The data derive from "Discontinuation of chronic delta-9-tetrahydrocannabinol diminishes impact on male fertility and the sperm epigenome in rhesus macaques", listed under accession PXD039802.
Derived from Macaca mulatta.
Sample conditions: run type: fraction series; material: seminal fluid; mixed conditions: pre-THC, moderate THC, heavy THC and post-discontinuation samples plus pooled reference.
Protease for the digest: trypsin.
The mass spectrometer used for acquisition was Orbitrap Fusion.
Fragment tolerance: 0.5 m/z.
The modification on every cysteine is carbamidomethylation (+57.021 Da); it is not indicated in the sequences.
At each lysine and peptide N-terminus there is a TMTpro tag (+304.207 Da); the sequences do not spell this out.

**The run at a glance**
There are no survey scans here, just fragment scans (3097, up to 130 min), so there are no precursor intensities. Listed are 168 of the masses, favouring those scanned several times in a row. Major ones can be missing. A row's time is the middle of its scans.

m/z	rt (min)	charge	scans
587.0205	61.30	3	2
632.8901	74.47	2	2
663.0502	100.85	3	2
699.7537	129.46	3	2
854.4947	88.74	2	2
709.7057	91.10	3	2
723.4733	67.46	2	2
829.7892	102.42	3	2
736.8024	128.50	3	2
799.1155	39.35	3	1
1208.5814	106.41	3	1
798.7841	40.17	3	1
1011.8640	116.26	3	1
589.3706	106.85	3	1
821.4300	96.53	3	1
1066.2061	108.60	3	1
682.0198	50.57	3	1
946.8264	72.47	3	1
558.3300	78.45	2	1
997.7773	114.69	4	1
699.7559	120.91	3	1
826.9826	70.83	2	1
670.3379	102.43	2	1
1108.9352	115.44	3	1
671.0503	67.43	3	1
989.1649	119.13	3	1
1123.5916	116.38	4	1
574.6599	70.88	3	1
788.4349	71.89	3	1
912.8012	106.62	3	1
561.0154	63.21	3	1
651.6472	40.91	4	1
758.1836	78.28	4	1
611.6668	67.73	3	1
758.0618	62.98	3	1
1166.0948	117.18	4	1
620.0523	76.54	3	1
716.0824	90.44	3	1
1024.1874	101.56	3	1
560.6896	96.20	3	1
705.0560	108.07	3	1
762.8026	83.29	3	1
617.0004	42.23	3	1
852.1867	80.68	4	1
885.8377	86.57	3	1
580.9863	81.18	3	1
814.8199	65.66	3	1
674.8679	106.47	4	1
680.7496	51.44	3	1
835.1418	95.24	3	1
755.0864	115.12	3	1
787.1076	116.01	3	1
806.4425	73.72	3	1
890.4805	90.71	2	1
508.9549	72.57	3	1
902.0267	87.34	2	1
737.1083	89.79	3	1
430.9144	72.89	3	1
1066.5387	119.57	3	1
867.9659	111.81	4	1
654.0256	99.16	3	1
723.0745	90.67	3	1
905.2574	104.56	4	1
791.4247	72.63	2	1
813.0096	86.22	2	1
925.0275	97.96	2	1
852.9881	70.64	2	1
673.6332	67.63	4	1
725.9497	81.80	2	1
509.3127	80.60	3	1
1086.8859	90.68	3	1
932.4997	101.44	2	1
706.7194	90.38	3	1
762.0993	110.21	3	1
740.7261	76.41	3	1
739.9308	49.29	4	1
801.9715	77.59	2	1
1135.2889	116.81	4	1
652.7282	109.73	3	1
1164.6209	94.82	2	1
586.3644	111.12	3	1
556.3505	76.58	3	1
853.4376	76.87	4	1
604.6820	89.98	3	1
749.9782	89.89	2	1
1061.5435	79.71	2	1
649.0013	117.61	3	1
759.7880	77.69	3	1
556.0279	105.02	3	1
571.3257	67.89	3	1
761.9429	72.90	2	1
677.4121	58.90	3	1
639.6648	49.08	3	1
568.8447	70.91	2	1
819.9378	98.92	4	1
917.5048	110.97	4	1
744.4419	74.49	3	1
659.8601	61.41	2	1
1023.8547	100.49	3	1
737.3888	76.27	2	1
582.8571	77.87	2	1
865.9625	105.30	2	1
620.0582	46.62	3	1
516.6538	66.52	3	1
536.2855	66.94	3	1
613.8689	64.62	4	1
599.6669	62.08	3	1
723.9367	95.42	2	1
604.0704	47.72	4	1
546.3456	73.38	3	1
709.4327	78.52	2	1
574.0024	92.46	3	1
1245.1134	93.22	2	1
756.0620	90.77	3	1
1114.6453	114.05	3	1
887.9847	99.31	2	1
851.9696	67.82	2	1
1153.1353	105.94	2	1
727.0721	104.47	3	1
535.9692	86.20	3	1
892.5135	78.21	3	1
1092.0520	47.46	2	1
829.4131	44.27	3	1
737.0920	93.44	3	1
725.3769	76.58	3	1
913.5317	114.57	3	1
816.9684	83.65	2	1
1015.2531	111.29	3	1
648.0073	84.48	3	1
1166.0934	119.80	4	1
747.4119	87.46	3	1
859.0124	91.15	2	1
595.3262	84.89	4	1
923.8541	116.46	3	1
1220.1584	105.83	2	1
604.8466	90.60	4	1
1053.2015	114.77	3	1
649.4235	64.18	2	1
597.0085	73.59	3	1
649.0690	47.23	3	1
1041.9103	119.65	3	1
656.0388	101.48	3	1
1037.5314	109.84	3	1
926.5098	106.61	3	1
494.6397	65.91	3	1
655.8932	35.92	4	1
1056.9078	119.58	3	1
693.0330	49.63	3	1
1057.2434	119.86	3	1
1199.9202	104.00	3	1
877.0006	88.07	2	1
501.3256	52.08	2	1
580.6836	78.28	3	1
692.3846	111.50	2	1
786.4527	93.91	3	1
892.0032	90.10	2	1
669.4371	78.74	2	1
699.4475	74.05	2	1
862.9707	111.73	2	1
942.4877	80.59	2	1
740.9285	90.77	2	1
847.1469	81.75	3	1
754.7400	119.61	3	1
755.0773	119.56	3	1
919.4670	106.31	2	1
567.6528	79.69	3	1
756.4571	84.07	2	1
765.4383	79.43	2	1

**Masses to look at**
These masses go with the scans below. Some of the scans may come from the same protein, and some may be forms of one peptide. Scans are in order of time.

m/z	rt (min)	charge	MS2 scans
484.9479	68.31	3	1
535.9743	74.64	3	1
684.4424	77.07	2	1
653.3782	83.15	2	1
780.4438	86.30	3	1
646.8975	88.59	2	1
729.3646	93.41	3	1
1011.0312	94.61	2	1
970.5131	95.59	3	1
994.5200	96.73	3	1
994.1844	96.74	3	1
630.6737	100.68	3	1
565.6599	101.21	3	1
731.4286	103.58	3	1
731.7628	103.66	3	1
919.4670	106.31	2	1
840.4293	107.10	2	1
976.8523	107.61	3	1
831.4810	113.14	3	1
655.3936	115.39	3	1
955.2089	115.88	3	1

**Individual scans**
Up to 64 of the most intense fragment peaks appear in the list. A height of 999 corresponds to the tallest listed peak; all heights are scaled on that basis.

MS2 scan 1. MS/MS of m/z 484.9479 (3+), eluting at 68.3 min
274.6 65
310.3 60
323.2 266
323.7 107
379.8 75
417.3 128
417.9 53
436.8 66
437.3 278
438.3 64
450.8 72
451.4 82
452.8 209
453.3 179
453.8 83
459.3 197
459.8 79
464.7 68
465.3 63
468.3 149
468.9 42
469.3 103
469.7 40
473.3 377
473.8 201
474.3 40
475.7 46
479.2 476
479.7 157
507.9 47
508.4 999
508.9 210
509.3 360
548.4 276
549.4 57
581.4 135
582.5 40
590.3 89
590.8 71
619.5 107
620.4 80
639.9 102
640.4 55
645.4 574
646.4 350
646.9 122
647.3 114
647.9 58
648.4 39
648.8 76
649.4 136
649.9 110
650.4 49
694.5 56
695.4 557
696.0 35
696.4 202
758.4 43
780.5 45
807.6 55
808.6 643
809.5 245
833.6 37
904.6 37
Fragment annotation:
508.4: y(4)
808.6: b(4)
645.4: y(5)
695.4: b(3)
479.2: p-H2O+++
473.3: b(5)++
437.3: y(3)
323.2: y(5)++
809.5: b(4) isotope
508.9: b(6)++
468.3: b(1)
581.4: b(2)
639.9: b(8)++
590.3: b(7)++
379.8: y(6)++
436.8: y(7)++
438.3: y(3) isotope
758.4: y(6)
582.5: b(2) isotope
Peptide candidates: {"YLNLHAYVR": "very high"}

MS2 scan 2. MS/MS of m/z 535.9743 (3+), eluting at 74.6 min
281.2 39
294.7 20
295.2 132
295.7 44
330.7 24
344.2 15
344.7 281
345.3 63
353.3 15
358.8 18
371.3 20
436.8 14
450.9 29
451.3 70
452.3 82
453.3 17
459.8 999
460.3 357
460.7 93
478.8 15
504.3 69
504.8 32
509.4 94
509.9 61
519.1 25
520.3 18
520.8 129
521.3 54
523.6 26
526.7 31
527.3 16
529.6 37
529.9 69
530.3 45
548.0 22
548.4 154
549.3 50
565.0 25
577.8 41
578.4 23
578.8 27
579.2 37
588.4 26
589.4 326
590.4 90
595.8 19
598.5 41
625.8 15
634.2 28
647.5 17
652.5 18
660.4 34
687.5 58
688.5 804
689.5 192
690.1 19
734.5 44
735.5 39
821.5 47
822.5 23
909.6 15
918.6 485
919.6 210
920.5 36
Fragment annotation:
459.8: y(8)++
688.5: b(3)
918.6: y(8)
589.4: b(2)
344.7: b(3)++
919.6: y(8) isotope
689.5: b(3) isotope
548.4: y(4)
295.2: b(2)++
520.8: b(7)-H2O++
509.4: y(9)++
590.4: b(2) isotope
452.3: b(1)
451.3: y(3)
549.3: y(4) isotope
821.5: y(7)
734.5: y(6)
822.5: y(7) isotope
453.3: b(1) isotope
Peptide candidates: {"FHVPSSVPYIR": "very high"}

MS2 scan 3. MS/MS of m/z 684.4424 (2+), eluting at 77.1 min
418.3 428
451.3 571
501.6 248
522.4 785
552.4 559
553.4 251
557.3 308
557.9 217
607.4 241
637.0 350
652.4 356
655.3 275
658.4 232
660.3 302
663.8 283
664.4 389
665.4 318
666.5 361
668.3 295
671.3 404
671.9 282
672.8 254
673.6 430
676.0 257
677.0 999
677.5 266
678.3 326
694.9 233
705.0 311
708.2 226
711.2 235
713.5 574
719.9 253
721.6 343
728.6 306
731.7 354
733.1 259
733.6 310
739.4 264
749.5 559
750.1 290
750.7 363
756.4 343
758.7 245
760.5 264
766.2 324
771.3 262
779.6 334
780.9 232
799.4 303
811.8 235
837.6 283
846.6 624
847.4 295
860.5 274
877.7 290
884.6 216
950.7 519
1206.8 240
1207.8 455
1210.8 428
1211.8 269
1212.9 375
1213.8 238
Fragment annotation:
522.4: y(2)
846.6: b(5)
451.3: y(1)
950.7: y(6)
418.3: b(1)
731.7: b(4)
837.6: y(5)
Peptide candidates: {"IISLDAK": "low", "ILISDAK": "low"}
More than one sequence is compatible with the scan.

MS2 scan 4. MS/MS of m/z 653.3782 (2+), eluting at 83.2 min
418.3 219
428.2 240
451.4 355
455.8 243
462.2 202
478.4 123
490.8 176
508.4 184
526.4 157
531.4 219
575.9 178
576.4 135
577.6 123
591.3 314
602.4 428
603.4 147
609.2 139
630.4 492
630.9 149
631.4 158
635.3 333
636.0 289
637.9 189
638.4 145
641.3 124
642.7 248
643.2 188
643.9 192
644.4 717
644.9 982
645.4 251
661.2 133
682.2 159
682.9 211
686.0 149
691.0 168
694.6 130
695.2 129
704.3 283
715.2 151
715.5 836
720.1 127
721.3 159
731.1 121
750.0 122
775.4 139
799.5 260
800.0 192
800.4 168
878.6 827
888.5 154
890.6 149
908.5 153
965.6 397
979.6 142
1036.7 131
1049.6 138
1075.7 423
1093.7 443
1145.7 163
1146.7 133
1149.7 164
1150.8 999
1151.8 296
Fragment annotation:
1150.8: b(8)
715.5: b(4)
878.6: b(5)
644.4: p-H2O++
1093.7: b(7)
602.4: b(3)
1075.7: b(7)-H2O
965.6: b(6)
591.3: y(5)
1151.8: b(8) isotope
704.3: y(6)
428.2: y(4)
418.3: b(1)
531.4: b(2)
888.5: y(8)
603.4: b(3) isotope
775.4: y(7)
Peptide candidates: {"LLALYSQGH": "very high"}

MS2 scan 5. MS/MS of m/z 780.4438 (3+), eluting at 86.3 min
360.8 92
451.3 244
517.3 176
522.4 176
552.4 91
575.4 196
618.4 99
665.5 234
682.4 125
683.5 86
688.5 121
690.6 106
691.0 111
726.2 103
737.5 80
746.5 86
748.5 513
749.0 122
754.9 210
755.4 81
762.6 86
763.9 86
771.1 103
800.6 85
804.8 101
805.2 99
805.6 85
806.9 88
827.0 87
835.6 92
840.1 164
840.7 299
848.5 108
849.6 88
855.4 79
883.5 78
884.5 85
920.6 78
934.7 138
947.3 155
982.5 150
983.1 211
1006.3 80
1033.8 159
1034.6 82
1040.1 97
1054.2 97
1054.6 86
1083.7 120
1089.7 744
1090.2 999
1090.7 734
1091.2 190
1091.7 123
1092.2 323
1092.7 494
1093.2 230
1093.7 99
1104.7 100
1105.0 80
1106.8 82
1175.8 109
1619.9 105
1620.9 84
Fragment annotation:
575.4: b(3)
517.3: b(8)++ or y(6)++
1033.8: y(6)
947.3: y(15)++
982.5: y(16)++
934.7: y(5)
682.4: y(10)++
688.5: b(4)
1175.8: y(8)
848.5: b(5)
1619.9: b(14)
1104.7: y(7)
618.4: b(10)++
835.6: y(4)
360.8: y(3)++
746.5: y(12)++
1620.9: b(14) isotope
1034.6: y(6) isotope
737.5: y(12)-H2O++
Peptide candidates: {"AAQLCGAGMAAVVDKIR": "high"}

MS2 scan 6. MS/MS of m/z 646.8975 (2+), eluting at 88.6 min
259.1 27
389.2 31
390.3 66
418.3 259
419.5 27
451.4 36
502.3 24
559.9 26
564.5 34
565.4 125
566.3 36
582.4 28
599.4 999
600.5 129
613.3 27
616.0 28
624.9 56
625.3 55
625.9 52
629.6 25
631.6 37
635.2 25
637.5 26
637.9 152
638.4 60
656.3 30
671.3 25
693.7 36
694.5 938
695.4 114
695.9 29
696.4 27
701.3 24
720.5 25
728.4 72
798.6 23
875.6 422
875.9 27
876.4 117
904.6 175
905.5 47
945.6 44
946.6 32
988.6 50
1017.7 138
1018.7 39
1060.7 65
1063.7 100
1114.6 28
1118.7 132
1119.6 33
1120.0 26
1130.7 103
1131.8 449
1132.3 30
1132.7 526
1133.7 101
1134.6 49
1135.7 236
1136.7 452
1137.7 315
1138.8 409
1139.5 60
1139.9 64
Fragment annotation:
599.4: y(5)
694.5: b(3)
875.6: y(7)
418.3: b(1)
904.6: b(5)
637.9: p-H2O++
1017.7: b(6)
1118.7: b(7)
600.5: y(5) isotope
565.4: b(2)
695.4: b(3) isotope
728.4: y(6)
390.3: a(1)
905.5: b(5) isotope
1018.7: b(6) isotope
566.3: b(2) isotope
1119.6: b(7) isotope
389.2: y(3)
582.4: y(5)-NH3
419.5: b(1) isotope
259.1: y(2)-NH3
502.3: y(4)
Peptide candidates: {"LFEPLITR": "very high"}

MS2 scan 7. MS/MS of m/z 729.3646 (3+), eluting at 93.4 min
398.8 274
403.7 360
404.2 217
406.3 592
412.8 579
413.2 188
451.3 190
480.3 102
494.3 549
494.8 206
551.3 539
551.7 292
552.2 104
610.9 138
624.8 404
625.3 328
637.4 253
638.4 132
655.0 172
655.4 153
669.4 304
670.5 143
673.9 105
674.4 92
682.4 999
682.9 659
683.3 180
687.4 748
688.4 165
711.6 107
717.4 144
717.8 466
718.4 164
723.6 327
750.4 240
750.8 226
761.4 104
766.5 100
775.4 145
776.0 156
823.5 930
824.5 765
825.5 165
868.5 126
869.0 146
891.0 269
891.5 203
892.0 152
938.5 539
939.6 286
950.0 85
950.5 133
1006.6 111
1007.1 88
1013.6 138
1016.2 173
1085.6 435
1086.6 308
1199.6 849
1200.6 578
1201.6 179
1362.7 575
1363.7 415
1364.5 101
Fragment annotation:
823.5: y(5)
1199.6: y(8)
687.4: b(4)
406.3: b(1)
1200.6: y(8) isotope
1362.7: y(9)
494.3: b(6)++
551.3: b(7)++
938.5: y(6)
1085.6: y(7)
624.8: b(8)++
723.6: p-H2O+++
1086.6: y(7) isotope
669.4: b(4)-H2O
939.6: y(6) isotope
891.0: y(13)++
637.4: y(4)
750.4: y(10)++
451.3: y(3)
688.4: b(4) isotope
775.4: b(10)++
670.5: b(4)-H2O isotope
638.4: y(4) isotope
868.5: b(11)++
1006.6: b(13)++
766.5: b(10)-H2O++
950.0: b(12)++
Peptide candidates: {"TPPSHYNFDWWYLR": "very high"}

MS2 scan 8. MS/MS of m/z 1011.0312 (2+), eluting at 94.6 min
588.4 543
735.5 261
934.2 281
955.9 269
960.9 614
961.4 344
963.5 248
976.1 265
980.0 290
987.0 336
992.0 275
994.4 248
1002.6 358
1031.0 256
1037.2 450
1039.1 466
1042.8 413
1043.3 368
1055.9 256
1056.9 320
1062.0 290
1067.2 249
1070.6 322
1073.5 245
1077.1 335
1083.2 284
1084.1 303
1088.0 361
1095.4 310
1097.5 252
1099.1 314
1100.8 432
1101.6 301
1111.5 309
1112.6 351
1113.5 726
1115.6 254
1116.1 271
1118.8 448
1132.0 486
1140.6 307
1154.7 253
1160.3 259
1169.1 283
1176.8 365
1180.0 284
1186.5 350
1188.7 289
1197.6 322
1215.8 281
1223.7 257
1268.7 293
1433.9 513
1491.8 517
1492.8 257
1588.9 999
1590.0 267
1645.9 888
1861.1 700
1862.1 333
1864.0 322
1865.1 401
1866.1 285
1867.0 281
Fragment annotation:
1588.9: y(14)
1645.9: y(15)
588.4: y(5)
1491.8: y(13)
1433.9: b(11)
1070.6: y(9)
1590.0: y(14) isotope
735.5: y(6)
1492.8: y(13) isotope
Peptide candidates: {"AGPPPNLFTSFPVCGR": "moderate"}

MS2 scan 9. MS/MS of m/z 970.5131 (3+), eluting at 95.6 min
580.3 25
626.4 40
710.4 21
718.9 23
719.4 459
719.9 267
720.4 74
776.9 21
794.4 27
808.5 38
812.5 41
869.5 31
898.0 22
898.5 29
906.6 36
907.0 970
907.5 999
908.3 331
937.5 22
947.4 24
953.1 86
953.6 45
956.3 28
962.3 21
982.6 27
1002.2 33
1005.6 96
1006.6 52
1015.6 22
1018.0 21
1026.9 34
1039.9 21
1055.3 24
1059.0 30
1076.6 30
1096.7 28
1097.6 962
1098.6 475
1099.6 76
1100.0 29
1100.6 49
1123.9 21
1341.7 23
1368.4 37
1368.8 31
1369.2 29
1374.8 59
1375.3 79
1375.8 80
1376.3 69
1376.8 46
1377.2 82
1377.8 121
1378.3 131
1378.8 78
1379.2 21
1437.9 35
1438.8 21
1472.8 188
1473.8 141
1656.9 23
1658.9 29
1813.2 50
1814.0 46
Fragment annotation:
907.0: y(12)++
1097.6: b(7)
1098.6: b(7) isotope
719.4: y(9)++
1472.8: b(10)
1473.8: b(10) isotope
1005.6: y(8)
953.1: b(11)++
1006.6: y(8) isotope
1813.2: y(12)
1814.0: y(12) isotope
812.5: b(4)
626.4: b(3)
1368.4: b(18)++
1437.9: y(9)
869.5: b(5)
982.6: b(6)
580.3: y(4)
1438.8: y(9) isotope
776.9: y(10)++
Peptide candidates: {"SFSWGIDPYDKPNTIYIER": "very high"}

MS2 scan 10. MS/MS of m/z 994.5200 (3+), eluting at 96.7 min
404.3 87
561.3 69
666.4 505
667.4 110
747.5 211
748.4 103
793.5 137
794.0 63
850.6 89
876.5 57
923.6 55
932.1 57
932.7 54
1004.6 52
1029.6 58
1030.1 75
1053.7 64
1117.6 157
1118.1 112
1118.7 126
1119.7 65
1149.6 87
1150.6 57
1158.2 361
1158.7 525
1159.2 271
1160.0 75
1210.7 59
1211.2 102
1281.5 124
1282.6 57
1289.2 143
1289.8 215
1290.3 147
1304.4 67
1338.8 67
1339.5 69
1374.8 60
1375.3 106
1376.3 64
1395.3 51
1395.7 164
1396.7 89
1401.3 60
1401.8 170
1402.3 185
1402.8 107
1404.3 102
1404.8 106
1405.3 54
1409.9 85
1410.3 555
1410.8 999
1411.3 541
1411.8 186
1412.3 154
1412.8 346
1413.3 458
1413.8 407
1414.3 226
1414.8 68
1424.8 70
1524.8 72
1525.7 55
Fragment annotation:
666.4: b(3)
1158.2: y(16)++
747.5: y(5)
1395.7: y(10)
1117.6: b(14)++
1289.2: y(18)++
793.5: b(9)++
667.4: b(3) isotope
748.4: y(5) isotope
1396.7: y(10) isotope
850.6: b(10)++
404.3: b(1)
1524.8: y(11)
561.3: y(4)
1210.7: b(15)++
1029.6: y(13)++
932.1: b(11)++
876.5: y(6)
923.6: b(6)
1525.7: y(11) isotope
1004.6: y(7)
Peptide candidates: {"VFDGSITKENYNQEWWSLR selected as M+1": "moderate", "VFDGSITKEN[Deamidated]YNQEWWSLR": "very low", "VFDGSITKENYN[Deamidated]QEWWSLR": "very low"}

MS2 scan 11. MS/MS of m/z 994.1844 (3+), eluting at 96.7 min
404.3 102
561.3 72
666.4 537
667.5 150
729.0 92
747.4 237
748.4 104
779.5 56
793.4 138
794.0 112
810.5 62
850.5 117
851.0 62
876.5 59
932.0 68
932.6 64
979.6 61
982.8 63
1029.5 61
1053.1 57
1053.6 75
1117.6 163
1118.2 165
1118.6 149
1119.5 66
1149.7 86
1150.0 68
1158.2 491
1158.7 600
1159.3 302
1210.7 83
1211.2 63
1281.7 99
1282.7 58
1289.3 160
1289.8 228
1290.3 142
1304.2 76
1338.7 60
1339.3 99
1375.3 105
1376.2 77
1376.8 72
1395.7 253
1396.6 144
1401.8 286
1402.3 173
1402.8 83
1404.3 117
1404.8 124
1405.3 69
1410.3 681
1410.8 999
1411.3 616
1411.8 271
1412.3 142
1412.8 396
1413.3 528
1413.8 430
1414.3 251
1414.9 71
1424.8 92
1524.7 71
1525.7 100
Fragment annotation:
666.4: b(3)
1158.2: y(16)++
1395.7: y(10)
747.4: y(5)
1117.6: b(14)++
1289.3: y(18)++
667.5: b(3) isotope
1396.6: y(10) isotope
793.4: b(9)++
850.5: b(10)++
748.4: y(5) isotope
404.3: b(1)
1281.7: y(9)
729.0: b(8)++
1210.7: b(15)++
561.3: y(4)
1524.7: y(11)
932.0: b(11)++
810.5: b(5)
1029.5: y(13)++
876.5: y(6)
1282.7: y(9) isotope
1053.1: b(13)++
Peptide candidates: {"VFDGSITKENYNQEWWSLR": "very high"}

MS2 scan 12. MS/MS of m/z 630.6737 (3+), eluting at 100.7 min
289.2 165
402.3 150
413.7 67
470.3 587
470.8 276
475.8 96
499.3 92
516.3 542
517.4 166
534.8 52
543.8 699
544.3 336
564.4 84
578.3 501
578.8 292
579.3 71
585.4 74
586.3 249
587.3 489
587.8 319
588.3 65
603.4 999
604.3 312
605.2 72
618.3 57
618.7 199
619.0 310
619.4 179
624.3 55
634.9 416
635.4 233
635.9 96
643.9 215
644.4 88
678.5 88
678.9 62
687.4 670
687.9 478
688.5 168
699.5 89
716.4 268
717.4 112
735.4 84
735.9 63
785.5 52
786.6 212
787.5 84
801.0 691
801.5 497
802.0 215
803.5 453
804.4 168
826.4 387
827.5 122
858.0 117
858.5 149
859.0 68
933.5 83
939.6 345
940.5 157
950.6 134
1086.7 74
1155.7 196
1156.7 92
Fragment annotation:
603.4: y(5)
543.8: b(7)++
801.0: b(12)++
687.4: b(10)++
516.3: y(4)
578.3: b(8)-H2O++
587.3: b(8)++
803.5: y(7)
634.9: b(9)-H2O++
826.4: b(5)
939.6: b(6)
604.3: y(5) isotope
716.4: y(6)
586.3: y(5)-NH3
643.9: b(9)++
1155.7: b(8)-H2O
804.4: y(7) isotope
517.4: y(4) isotope
289.2: y(2)
940.5: b(6) isotope
402.3: y(3)
950.6: y(8)
827.5: b(5) isotope
858.0: b(13)++
717.4: y(6) isotope
475.8: y(8)++
499.3: y(4)-NH3
1156.7: b(8)-H2O isotope
699.5: y(6)-NH3
678.5: b(10)-H2O++
564.4: b(3)
735.4: b(11)-H2O++
933.5: y(8)-NH3
1086.7: b(7)
585.4: y(5)-H2O
413.7: b(5)++
624.3: p-H2O+++
785.5: y(7)-H2O
534.8: b(7)-H2O++
Peptide candidates: {"GTTFDLFSISNINR selected as M+1": "very high"}

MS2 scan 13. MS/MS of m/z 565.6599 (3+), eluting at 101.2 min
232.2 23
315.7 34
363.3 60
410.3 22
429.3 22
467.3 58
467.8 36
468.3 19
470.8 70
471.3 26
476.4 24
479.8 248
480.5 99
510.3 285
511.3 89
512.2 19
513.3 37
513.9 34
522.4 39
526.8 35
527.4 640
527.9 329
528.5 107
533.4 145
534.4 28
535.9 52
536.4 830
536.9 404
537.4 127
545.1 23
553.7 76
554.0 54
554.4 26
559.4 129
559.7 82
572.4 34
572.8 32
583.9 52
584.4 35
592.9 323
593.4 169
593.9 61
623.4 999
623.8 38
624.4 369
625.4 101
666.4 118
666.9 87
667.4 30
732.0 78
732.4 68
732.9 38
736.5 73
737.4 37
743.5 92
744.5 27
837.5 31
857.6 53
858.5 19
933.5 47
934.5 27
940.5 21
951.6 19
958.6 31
Fragment annotation: no ion series assigned
Peptide candidates: unidentified

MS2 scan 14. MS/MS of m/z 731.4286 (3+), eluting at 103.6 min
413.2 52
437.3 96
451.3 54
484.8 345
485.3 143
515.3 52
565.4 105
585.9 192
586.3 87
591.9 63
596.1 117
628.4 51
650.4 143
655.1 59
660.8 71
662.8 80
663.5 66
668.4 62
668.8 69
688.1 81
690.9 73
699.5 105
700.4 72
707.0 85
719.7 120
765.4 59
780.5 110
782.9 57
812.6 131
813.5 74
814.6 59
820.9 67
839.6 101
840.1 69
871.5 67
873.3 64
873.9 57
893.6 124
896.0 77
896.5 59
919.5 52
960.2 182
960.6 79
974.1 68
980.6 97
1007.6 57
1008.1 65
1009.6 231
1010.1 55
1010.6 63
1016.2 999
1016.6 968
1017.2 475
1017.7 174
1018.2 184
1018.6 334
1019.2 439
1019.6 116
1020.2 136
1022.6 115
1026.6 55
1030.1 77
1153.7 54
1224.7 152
Fragment annotation:
484.8: y(8)++
1009.6: b(15)++
585.9: y(10)++
960.2: b(14)++
1224.7: b(8)
650.4: y(11)++
812.6: y(7)
893.6: b(5)
1022.6: b(6)
780.5: b(4)
565.4: b(2)
699.5: y(6)
839.6: b(12)++
707.0: y(12)++
896.0: b(13)++
813.5: y(7) isotope
690.9: b(9)++
782.9: b(11)++
1153.7: y(10)-NH3
515.3: y(4)
628.4: y(5)
Peptide candidates: {"FLSQIESDRLALLQVR": "very high"}

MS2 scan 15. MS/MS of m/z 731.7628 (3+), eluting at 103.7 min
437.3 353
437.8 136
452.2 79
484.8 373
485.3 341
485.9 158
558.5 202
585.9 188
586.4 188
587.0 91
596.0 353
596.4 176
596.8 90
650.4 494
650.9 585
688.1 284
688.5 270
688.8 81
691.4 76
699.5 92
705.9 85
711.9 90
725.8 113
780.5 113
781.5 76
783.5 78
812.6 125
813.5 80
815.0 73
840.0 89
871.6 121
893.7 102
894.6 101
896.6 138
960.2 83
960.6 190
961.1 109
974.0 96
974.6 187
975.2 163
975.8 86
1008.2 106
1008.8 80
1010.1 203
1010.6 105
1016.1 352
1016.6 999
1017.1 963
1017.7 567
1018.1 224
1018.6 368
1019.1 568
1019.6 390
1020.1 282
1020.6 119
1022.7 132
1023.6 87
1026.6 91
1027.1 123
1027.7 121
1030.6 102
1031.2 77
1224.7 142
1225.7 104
Compared with scan 14, this peptide measures about 1.00 Da heavier. Recurring here: scan 14's b(9)++, b(12)++, b(14)++, y(6), y(7), y(8)++, y(10)++ and y(11)++.
Fragment annotation:
650.9: y(11)++
484.8: y(8)++
1010.1: b(15)++
960.6: b(14)++
585.9: y(10)++
896.6: b(13)++
812.6: y(7)
871.6: y(15)++
725.8: p-H2O+++
699.5: y(6)
840.0: b(12)++
813.5: y(7) isotope
452.2: b(1)
783.5: b(11)++
691.4: b(9)++
815.0: y(14)++
Peptide candidates: {"FLSQ[Deamidated]IESDRLALLQVR": "moderate"}

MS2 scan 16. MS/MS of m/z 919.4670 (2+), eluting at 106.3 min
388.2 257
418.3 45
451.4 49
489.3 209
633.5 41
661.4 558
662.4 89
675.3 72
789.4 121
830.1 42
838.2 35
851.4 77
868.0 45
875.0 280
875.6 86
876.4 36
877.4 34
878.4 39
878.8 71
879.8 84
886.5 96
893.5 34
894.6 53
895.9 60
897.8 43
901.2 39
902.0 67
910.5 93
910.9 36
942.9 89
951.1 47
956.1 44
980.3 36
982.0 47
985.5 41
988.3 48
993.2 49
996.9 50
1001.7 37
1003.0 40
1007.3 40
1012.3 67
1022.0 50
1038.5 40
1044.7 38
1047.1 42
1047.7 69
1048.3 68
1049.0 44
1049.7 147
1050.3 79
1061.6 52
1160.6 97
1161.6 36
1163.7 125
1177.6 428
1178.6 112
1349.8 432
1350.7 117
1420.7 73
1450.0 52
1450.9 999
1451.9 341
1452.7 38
Fragment annotation:
1450.9: b(9)
661.4: b(3)
1349.8: b(8)
1177.6: y(10)
1451.9: b(9) isotope
388.2: y(4)
489.3: y(5)
1049.7: b(6)
1163.7: b(7)
789.4: y(7)
1350.7: b(8) isotope
1178.6: y(10) isotope
1160.6: y(10)-NH3
886.5: b(5)
910.5: p-H2O++
662.4: b(3) isotope
1420.7: y(12)
675.3: y(6)
418.3: b(1)
633.5: a(3)
1161.6: y(10)-NH3 isotope
Peptide candidates: {"LGWPQYNWTPNSA": "very high"}

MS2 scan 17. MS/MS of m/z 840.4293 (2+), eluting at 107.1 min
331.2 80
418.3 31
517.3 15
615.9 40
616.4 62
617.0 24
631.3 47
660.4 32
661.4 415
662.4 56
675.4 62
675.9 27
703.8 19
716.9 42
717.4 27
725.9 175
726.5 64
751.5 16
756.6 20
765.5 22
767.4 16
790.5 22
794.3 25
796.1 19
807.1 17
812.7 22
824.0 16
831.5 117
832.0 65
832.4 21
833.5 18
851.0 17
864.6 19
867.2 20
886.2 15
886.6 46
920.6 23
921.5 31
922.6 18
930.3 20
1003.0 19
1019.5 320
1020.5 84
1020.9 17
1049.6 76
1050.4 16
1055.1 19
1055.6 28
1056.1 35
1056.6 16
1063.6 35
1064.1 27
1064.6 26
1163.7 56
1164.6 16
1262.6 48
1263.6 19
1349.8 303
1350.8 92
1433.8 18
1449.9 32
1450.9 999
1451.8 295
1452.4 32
Relative to scan 16, this peptide measures about 158.08 Da lighter. The peaks in common include that scan's b(1), b(3), b(5), b(6), b(7), b(8) and b(9). Moved by the same mass: that scan's y(5) to 331.2 (y(3) here), y(7) to 631.3 (y(5) here), y(10) to 1019.5 (y(8) here), y(12) to 1262.6 (y(10) here).
Fragment annotation:
1450.9: b(9)
661.4: b(3)
1019.5: y(8)
1349.8: b(8)
1451.8: b(9) isotope
831.5: p-H2O++
1350.8: b(8) isotope
1020.5: y(8) isotope
331.2: y(3)
1049.6: b(6)
662.4: b(3) isotope
1163.7: b(7)
1262.6: y(10)
631.3: y(5)
886.6: b(5)
418.3: b(1)
794.3: y(6)
1263.6: y(10) isotope
1164.6: b(7) isotope
Peptide candidates: {"LGWPQYNWTPN": "very high"}

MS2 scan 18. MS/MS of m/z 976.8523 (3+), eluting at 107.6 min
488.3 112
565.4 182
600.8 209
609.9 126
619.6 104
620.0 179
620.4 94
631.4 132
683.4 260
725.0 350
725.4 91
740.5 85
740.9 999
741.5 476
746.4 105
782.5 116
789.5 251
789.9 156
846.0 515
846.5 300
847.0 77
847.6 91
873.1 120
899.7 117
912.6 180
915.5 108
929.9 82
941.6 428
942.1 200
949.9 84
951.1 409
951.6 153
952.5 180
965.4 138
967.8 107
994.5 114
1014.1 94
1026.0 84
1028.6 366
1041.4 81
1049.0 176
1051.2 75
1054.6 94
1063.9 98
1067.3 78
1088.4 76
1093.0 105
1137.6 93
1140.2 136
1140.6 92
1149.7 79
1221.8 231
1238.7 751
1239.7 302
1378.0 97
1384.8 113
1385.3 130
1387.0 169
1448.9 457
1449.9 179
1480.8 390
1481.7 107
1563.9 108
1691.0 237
Fragment annotation:
740.9: b(10)++
1238.7: y(8)
846.0: b(12)++
1448.9: y(10)
941.6: y(5)
951.1: b(14)++
1480.8: b(10)
1028.6: y(6)
725.0: y(10)++
683.4: b(9)++
789.5: b(11)++
1691.0: b(12)
1221.8: y(8)-NH3
942.1: y(14)++ or b(14)-H2O++
620.0: y(8)++
1449.9: y(10) isotope
609.9: b(8)++
782.5: y(11)++
994.5: b(15)++
915.5: b(5)
1563.9: y(11)
1481.7: b(10) isotope
Peptide candidates: {"VQFHVMTAFDPLPISPYDDK": "very high"}

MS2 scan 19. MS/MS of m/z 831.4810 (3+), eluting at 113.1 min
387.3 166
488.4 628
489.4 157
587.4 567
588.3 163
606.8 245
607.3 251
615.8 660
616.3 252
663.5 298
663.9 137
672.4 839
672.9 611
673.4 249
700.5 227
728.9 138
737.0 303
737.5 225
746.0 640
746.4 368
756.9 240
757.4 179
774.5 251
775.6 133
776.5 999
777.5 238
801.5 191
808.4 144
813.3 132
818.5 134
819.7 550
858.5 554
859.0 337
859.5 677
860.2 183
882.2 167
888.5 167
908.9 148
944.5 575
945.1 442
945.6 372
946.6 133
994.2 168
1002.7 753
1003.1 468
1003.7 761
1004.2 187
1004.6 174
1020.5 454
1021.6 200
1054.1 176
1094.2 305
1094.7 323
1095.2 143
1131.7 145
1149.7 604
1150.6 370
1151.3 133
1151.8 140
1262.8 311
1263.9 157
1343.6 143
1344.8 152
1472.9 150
Fragment annotation:
776.5: b(4)
1002.7: y(10)
746.0: b(10)++
488.4: y(4)
1149.7: y(11)
944.5: b(15)-H2O++
587.4: y(5)
858.5: y(8)
1003.1: b(16)++
1020.5: b(6)
945.6: y(9)
1150.6: y(11) isotope
859.0: y(16)++
1262.8: y(12)
1094.2: b(18)-H2O++
737.0: y(14)++
774.5: b(11)++
777.5: b(4) isotope
700.5: y(6)
1021.6: b(6) isotope
801.5: y(7)
994.2: b(16)-H2O++
387.3: y(3)
588.3: y(5) isotope
1263.9: y(12) isotope
489.4: y(4) isotope
1472.9: y(14)
1131.7: y(11)-H2O
1343.6: b(9)
946.6: y(9) isotope
Peptide candidates: {"LEQTPM[Oxidation]PIIFGSGTLVTVLR": "very high"}

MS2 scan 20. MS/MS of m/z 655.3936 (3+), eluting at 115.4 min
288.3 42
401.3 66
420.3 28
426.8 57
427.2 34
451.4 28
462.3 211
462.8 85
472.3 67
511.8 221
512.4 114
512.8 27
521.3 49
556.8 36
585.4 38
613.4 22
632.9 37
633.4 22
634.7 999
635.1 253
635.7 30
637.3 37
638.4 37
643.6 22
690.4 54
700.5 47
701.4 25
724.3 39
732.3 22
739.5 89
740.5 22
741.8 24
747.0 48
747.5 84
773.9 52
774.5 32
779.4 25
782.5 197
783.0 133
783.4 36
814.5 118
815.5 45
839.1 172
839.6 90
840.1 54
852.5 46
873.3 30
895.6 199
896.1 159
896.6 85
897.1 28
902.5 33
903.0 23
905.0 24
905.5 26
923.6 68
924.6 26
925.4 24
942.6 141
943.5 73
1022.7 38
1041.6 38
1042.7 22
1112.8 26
Fragment annotation:
511.8: b(7)++
462.3: b(6)++
895.6: b(14)++ or a(6)
782.5: b(12)++
839.1: b(13)++
942.6: y(8)
814.5: y(7)
739.5: b(4)
943.5: y(8) isotope
923.6: b(6)
472.3: y(4)
401.3: y(3)
690.4: b(10)++
747.0: b(11)++
700.5: y(6)
852.5: b(5)
815.5: y(7) isotope
288.3: y(2)
585.4: y(5)
1022.7: b(7)
1041.6: y(9)
632.9: b(9)++
556.8: y(10)++
1112.8: y(10)
701.4: y(6) isotope
1042.7: y(9) isotope
613.4: y(11)++
740.5: b(4) isotope
Peptide candidates: {"FSTVIAVQNDLALLR": "high"}

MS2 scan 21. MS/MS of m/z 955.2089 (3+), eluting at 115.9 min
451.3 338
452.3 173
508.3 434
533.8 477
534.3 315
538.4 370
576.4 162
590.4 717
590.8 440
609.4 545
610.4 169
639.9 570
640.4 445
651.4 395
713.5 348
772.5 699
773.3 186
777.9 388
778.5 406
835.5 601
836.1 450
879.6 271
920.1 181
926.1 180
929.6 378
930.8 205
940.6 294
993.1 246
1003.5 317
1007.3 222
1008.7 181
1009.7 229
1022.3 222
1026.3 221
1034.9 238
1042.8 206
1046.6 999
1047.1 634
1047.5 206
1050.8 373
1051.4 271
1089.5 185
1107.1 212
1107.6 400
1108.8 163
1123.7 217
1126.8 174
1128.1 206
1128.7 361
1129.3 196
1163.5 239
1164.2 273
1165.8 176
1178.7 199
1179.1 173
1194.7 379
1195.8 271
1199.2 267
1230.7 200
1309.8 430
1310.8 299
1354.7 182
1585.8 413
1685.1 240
Fragment annotation:
590.4: b(8)++
835.5: b(12)++
639.9: b(9)++
533.8: b(7)++
1309.8: y(9)
1585.8: y(11)
1107.6: y(7)
651.4: y(3)
777.9: b(11)++
1194.7: y(8)
929.6: b(6)
1050.8: b(16)++
538.4: y(2)
713.5: b(10)++
451.3: y(1)
1310.8: y(9) isotope
879.6: y(5)
1195.8: y(8) isotope
993.1: b(15)++
1163.5: b(18)++
1107.1: b(17)++
1008.7: y(6)
1108.8: y(7) isotope
Peptide candidates: {"GLLQNVHLVFEN[Deamidated]SVEDILSK": "very high"}

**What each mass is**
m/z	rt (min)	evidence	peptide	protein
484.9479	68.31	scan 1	YLNLHAYVR	ACE
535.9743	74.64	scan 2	FHVPSSVPYIR	ACE
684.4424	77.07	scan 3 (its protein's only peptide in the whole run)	IISLDAK (uncertain)	EPRS1, if the peptide is right (rests on one peptide)
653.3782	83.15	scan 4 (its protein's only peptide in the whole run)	LLALYSQGH	VAT1 (rests on one peptide)
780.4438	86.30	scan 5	AAQLCGAGMAAVVDKIR	hexokinase (G7N2A3)
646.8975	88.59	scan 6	LFEPLITR	PM20D1
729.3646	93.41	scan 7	TPPSHYNFDWWYLR	ACE
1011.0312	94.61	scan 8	AGPPPNLFTSFPVCGR (uncertain)	PRSS42P, if the peptide is right
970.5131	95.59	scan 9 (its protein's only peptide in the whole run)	SFSWGIDPYDKPNTIYIER	SORL1 (rests on one peptide)
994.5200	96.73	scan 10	VFDGSITKENYNQEWWSLR selected as M+1 (modification uncertain)	ACE
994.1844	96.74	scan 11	VFDGSITKENYNQEWWSLR	ACE
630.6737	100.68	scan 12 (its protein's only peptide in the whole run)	GTTFDLFSISNINR selected as M+1	THBS2 (rests on one peptide)
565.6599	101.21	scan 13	unassigned	-
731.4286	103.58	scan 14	FLSQIESDRLALLQVR	hexokinase (G7N2A3)
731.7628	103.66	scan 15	FLSQ[Deamidated]IESDRLALLQVR (uncertain)	hexokinase (G7N2A3), if the peptide is right
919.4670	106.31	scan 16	LGWPQYNWTPNSA	ACE
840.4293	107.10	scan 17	LGWPQYNWTPN	ACE
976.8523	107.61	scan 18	VQFHVMTAFDPLPISPYDDK	PM20D1
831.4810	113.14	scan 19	LEQTPM[Oxidation]PIIFGSGTLVTVLR	PM20D1
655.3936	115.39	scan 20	FSTVIAVQNDLALLR	PRSS42P
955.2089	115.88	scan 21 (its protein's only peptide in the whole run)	GLLQNVHLVFEN[Deamidated]SVEDILSK	THBS2 (rests on one peptide)

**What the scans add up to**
- Scans 1, 2, 7, 10, 11, 16 and 17: 6 peptides of Angiotensin-converting enzyme (ACE, A0A1D5R9B8). These scans cover residues 484-497, 850-858, 1077-1095, 1118-1128 and 1220-1232 of its 1307 residues.
- Scans 5 and 14: 2 peptides of hexokinase (EGK_19775, G7N2A3). These scans cover residues 821-836 and 865-881 of its 952 residues. Scan 15 may belong here too.
- Scans 6, 18 and 19: 3 peptides of Peptidase M20 domain containing 1 (PM20D1, A0A5F7ZJ41). These scans cover residues 277-296, 315-322 and 386-405 of its 528 residues.
- Scans 12 and 21: 2 peptides of Thrombospondin-2 (THBS2, A0A5F8A6G6). These scans cover residues 24-37 and 204-223 of its 1172 residues.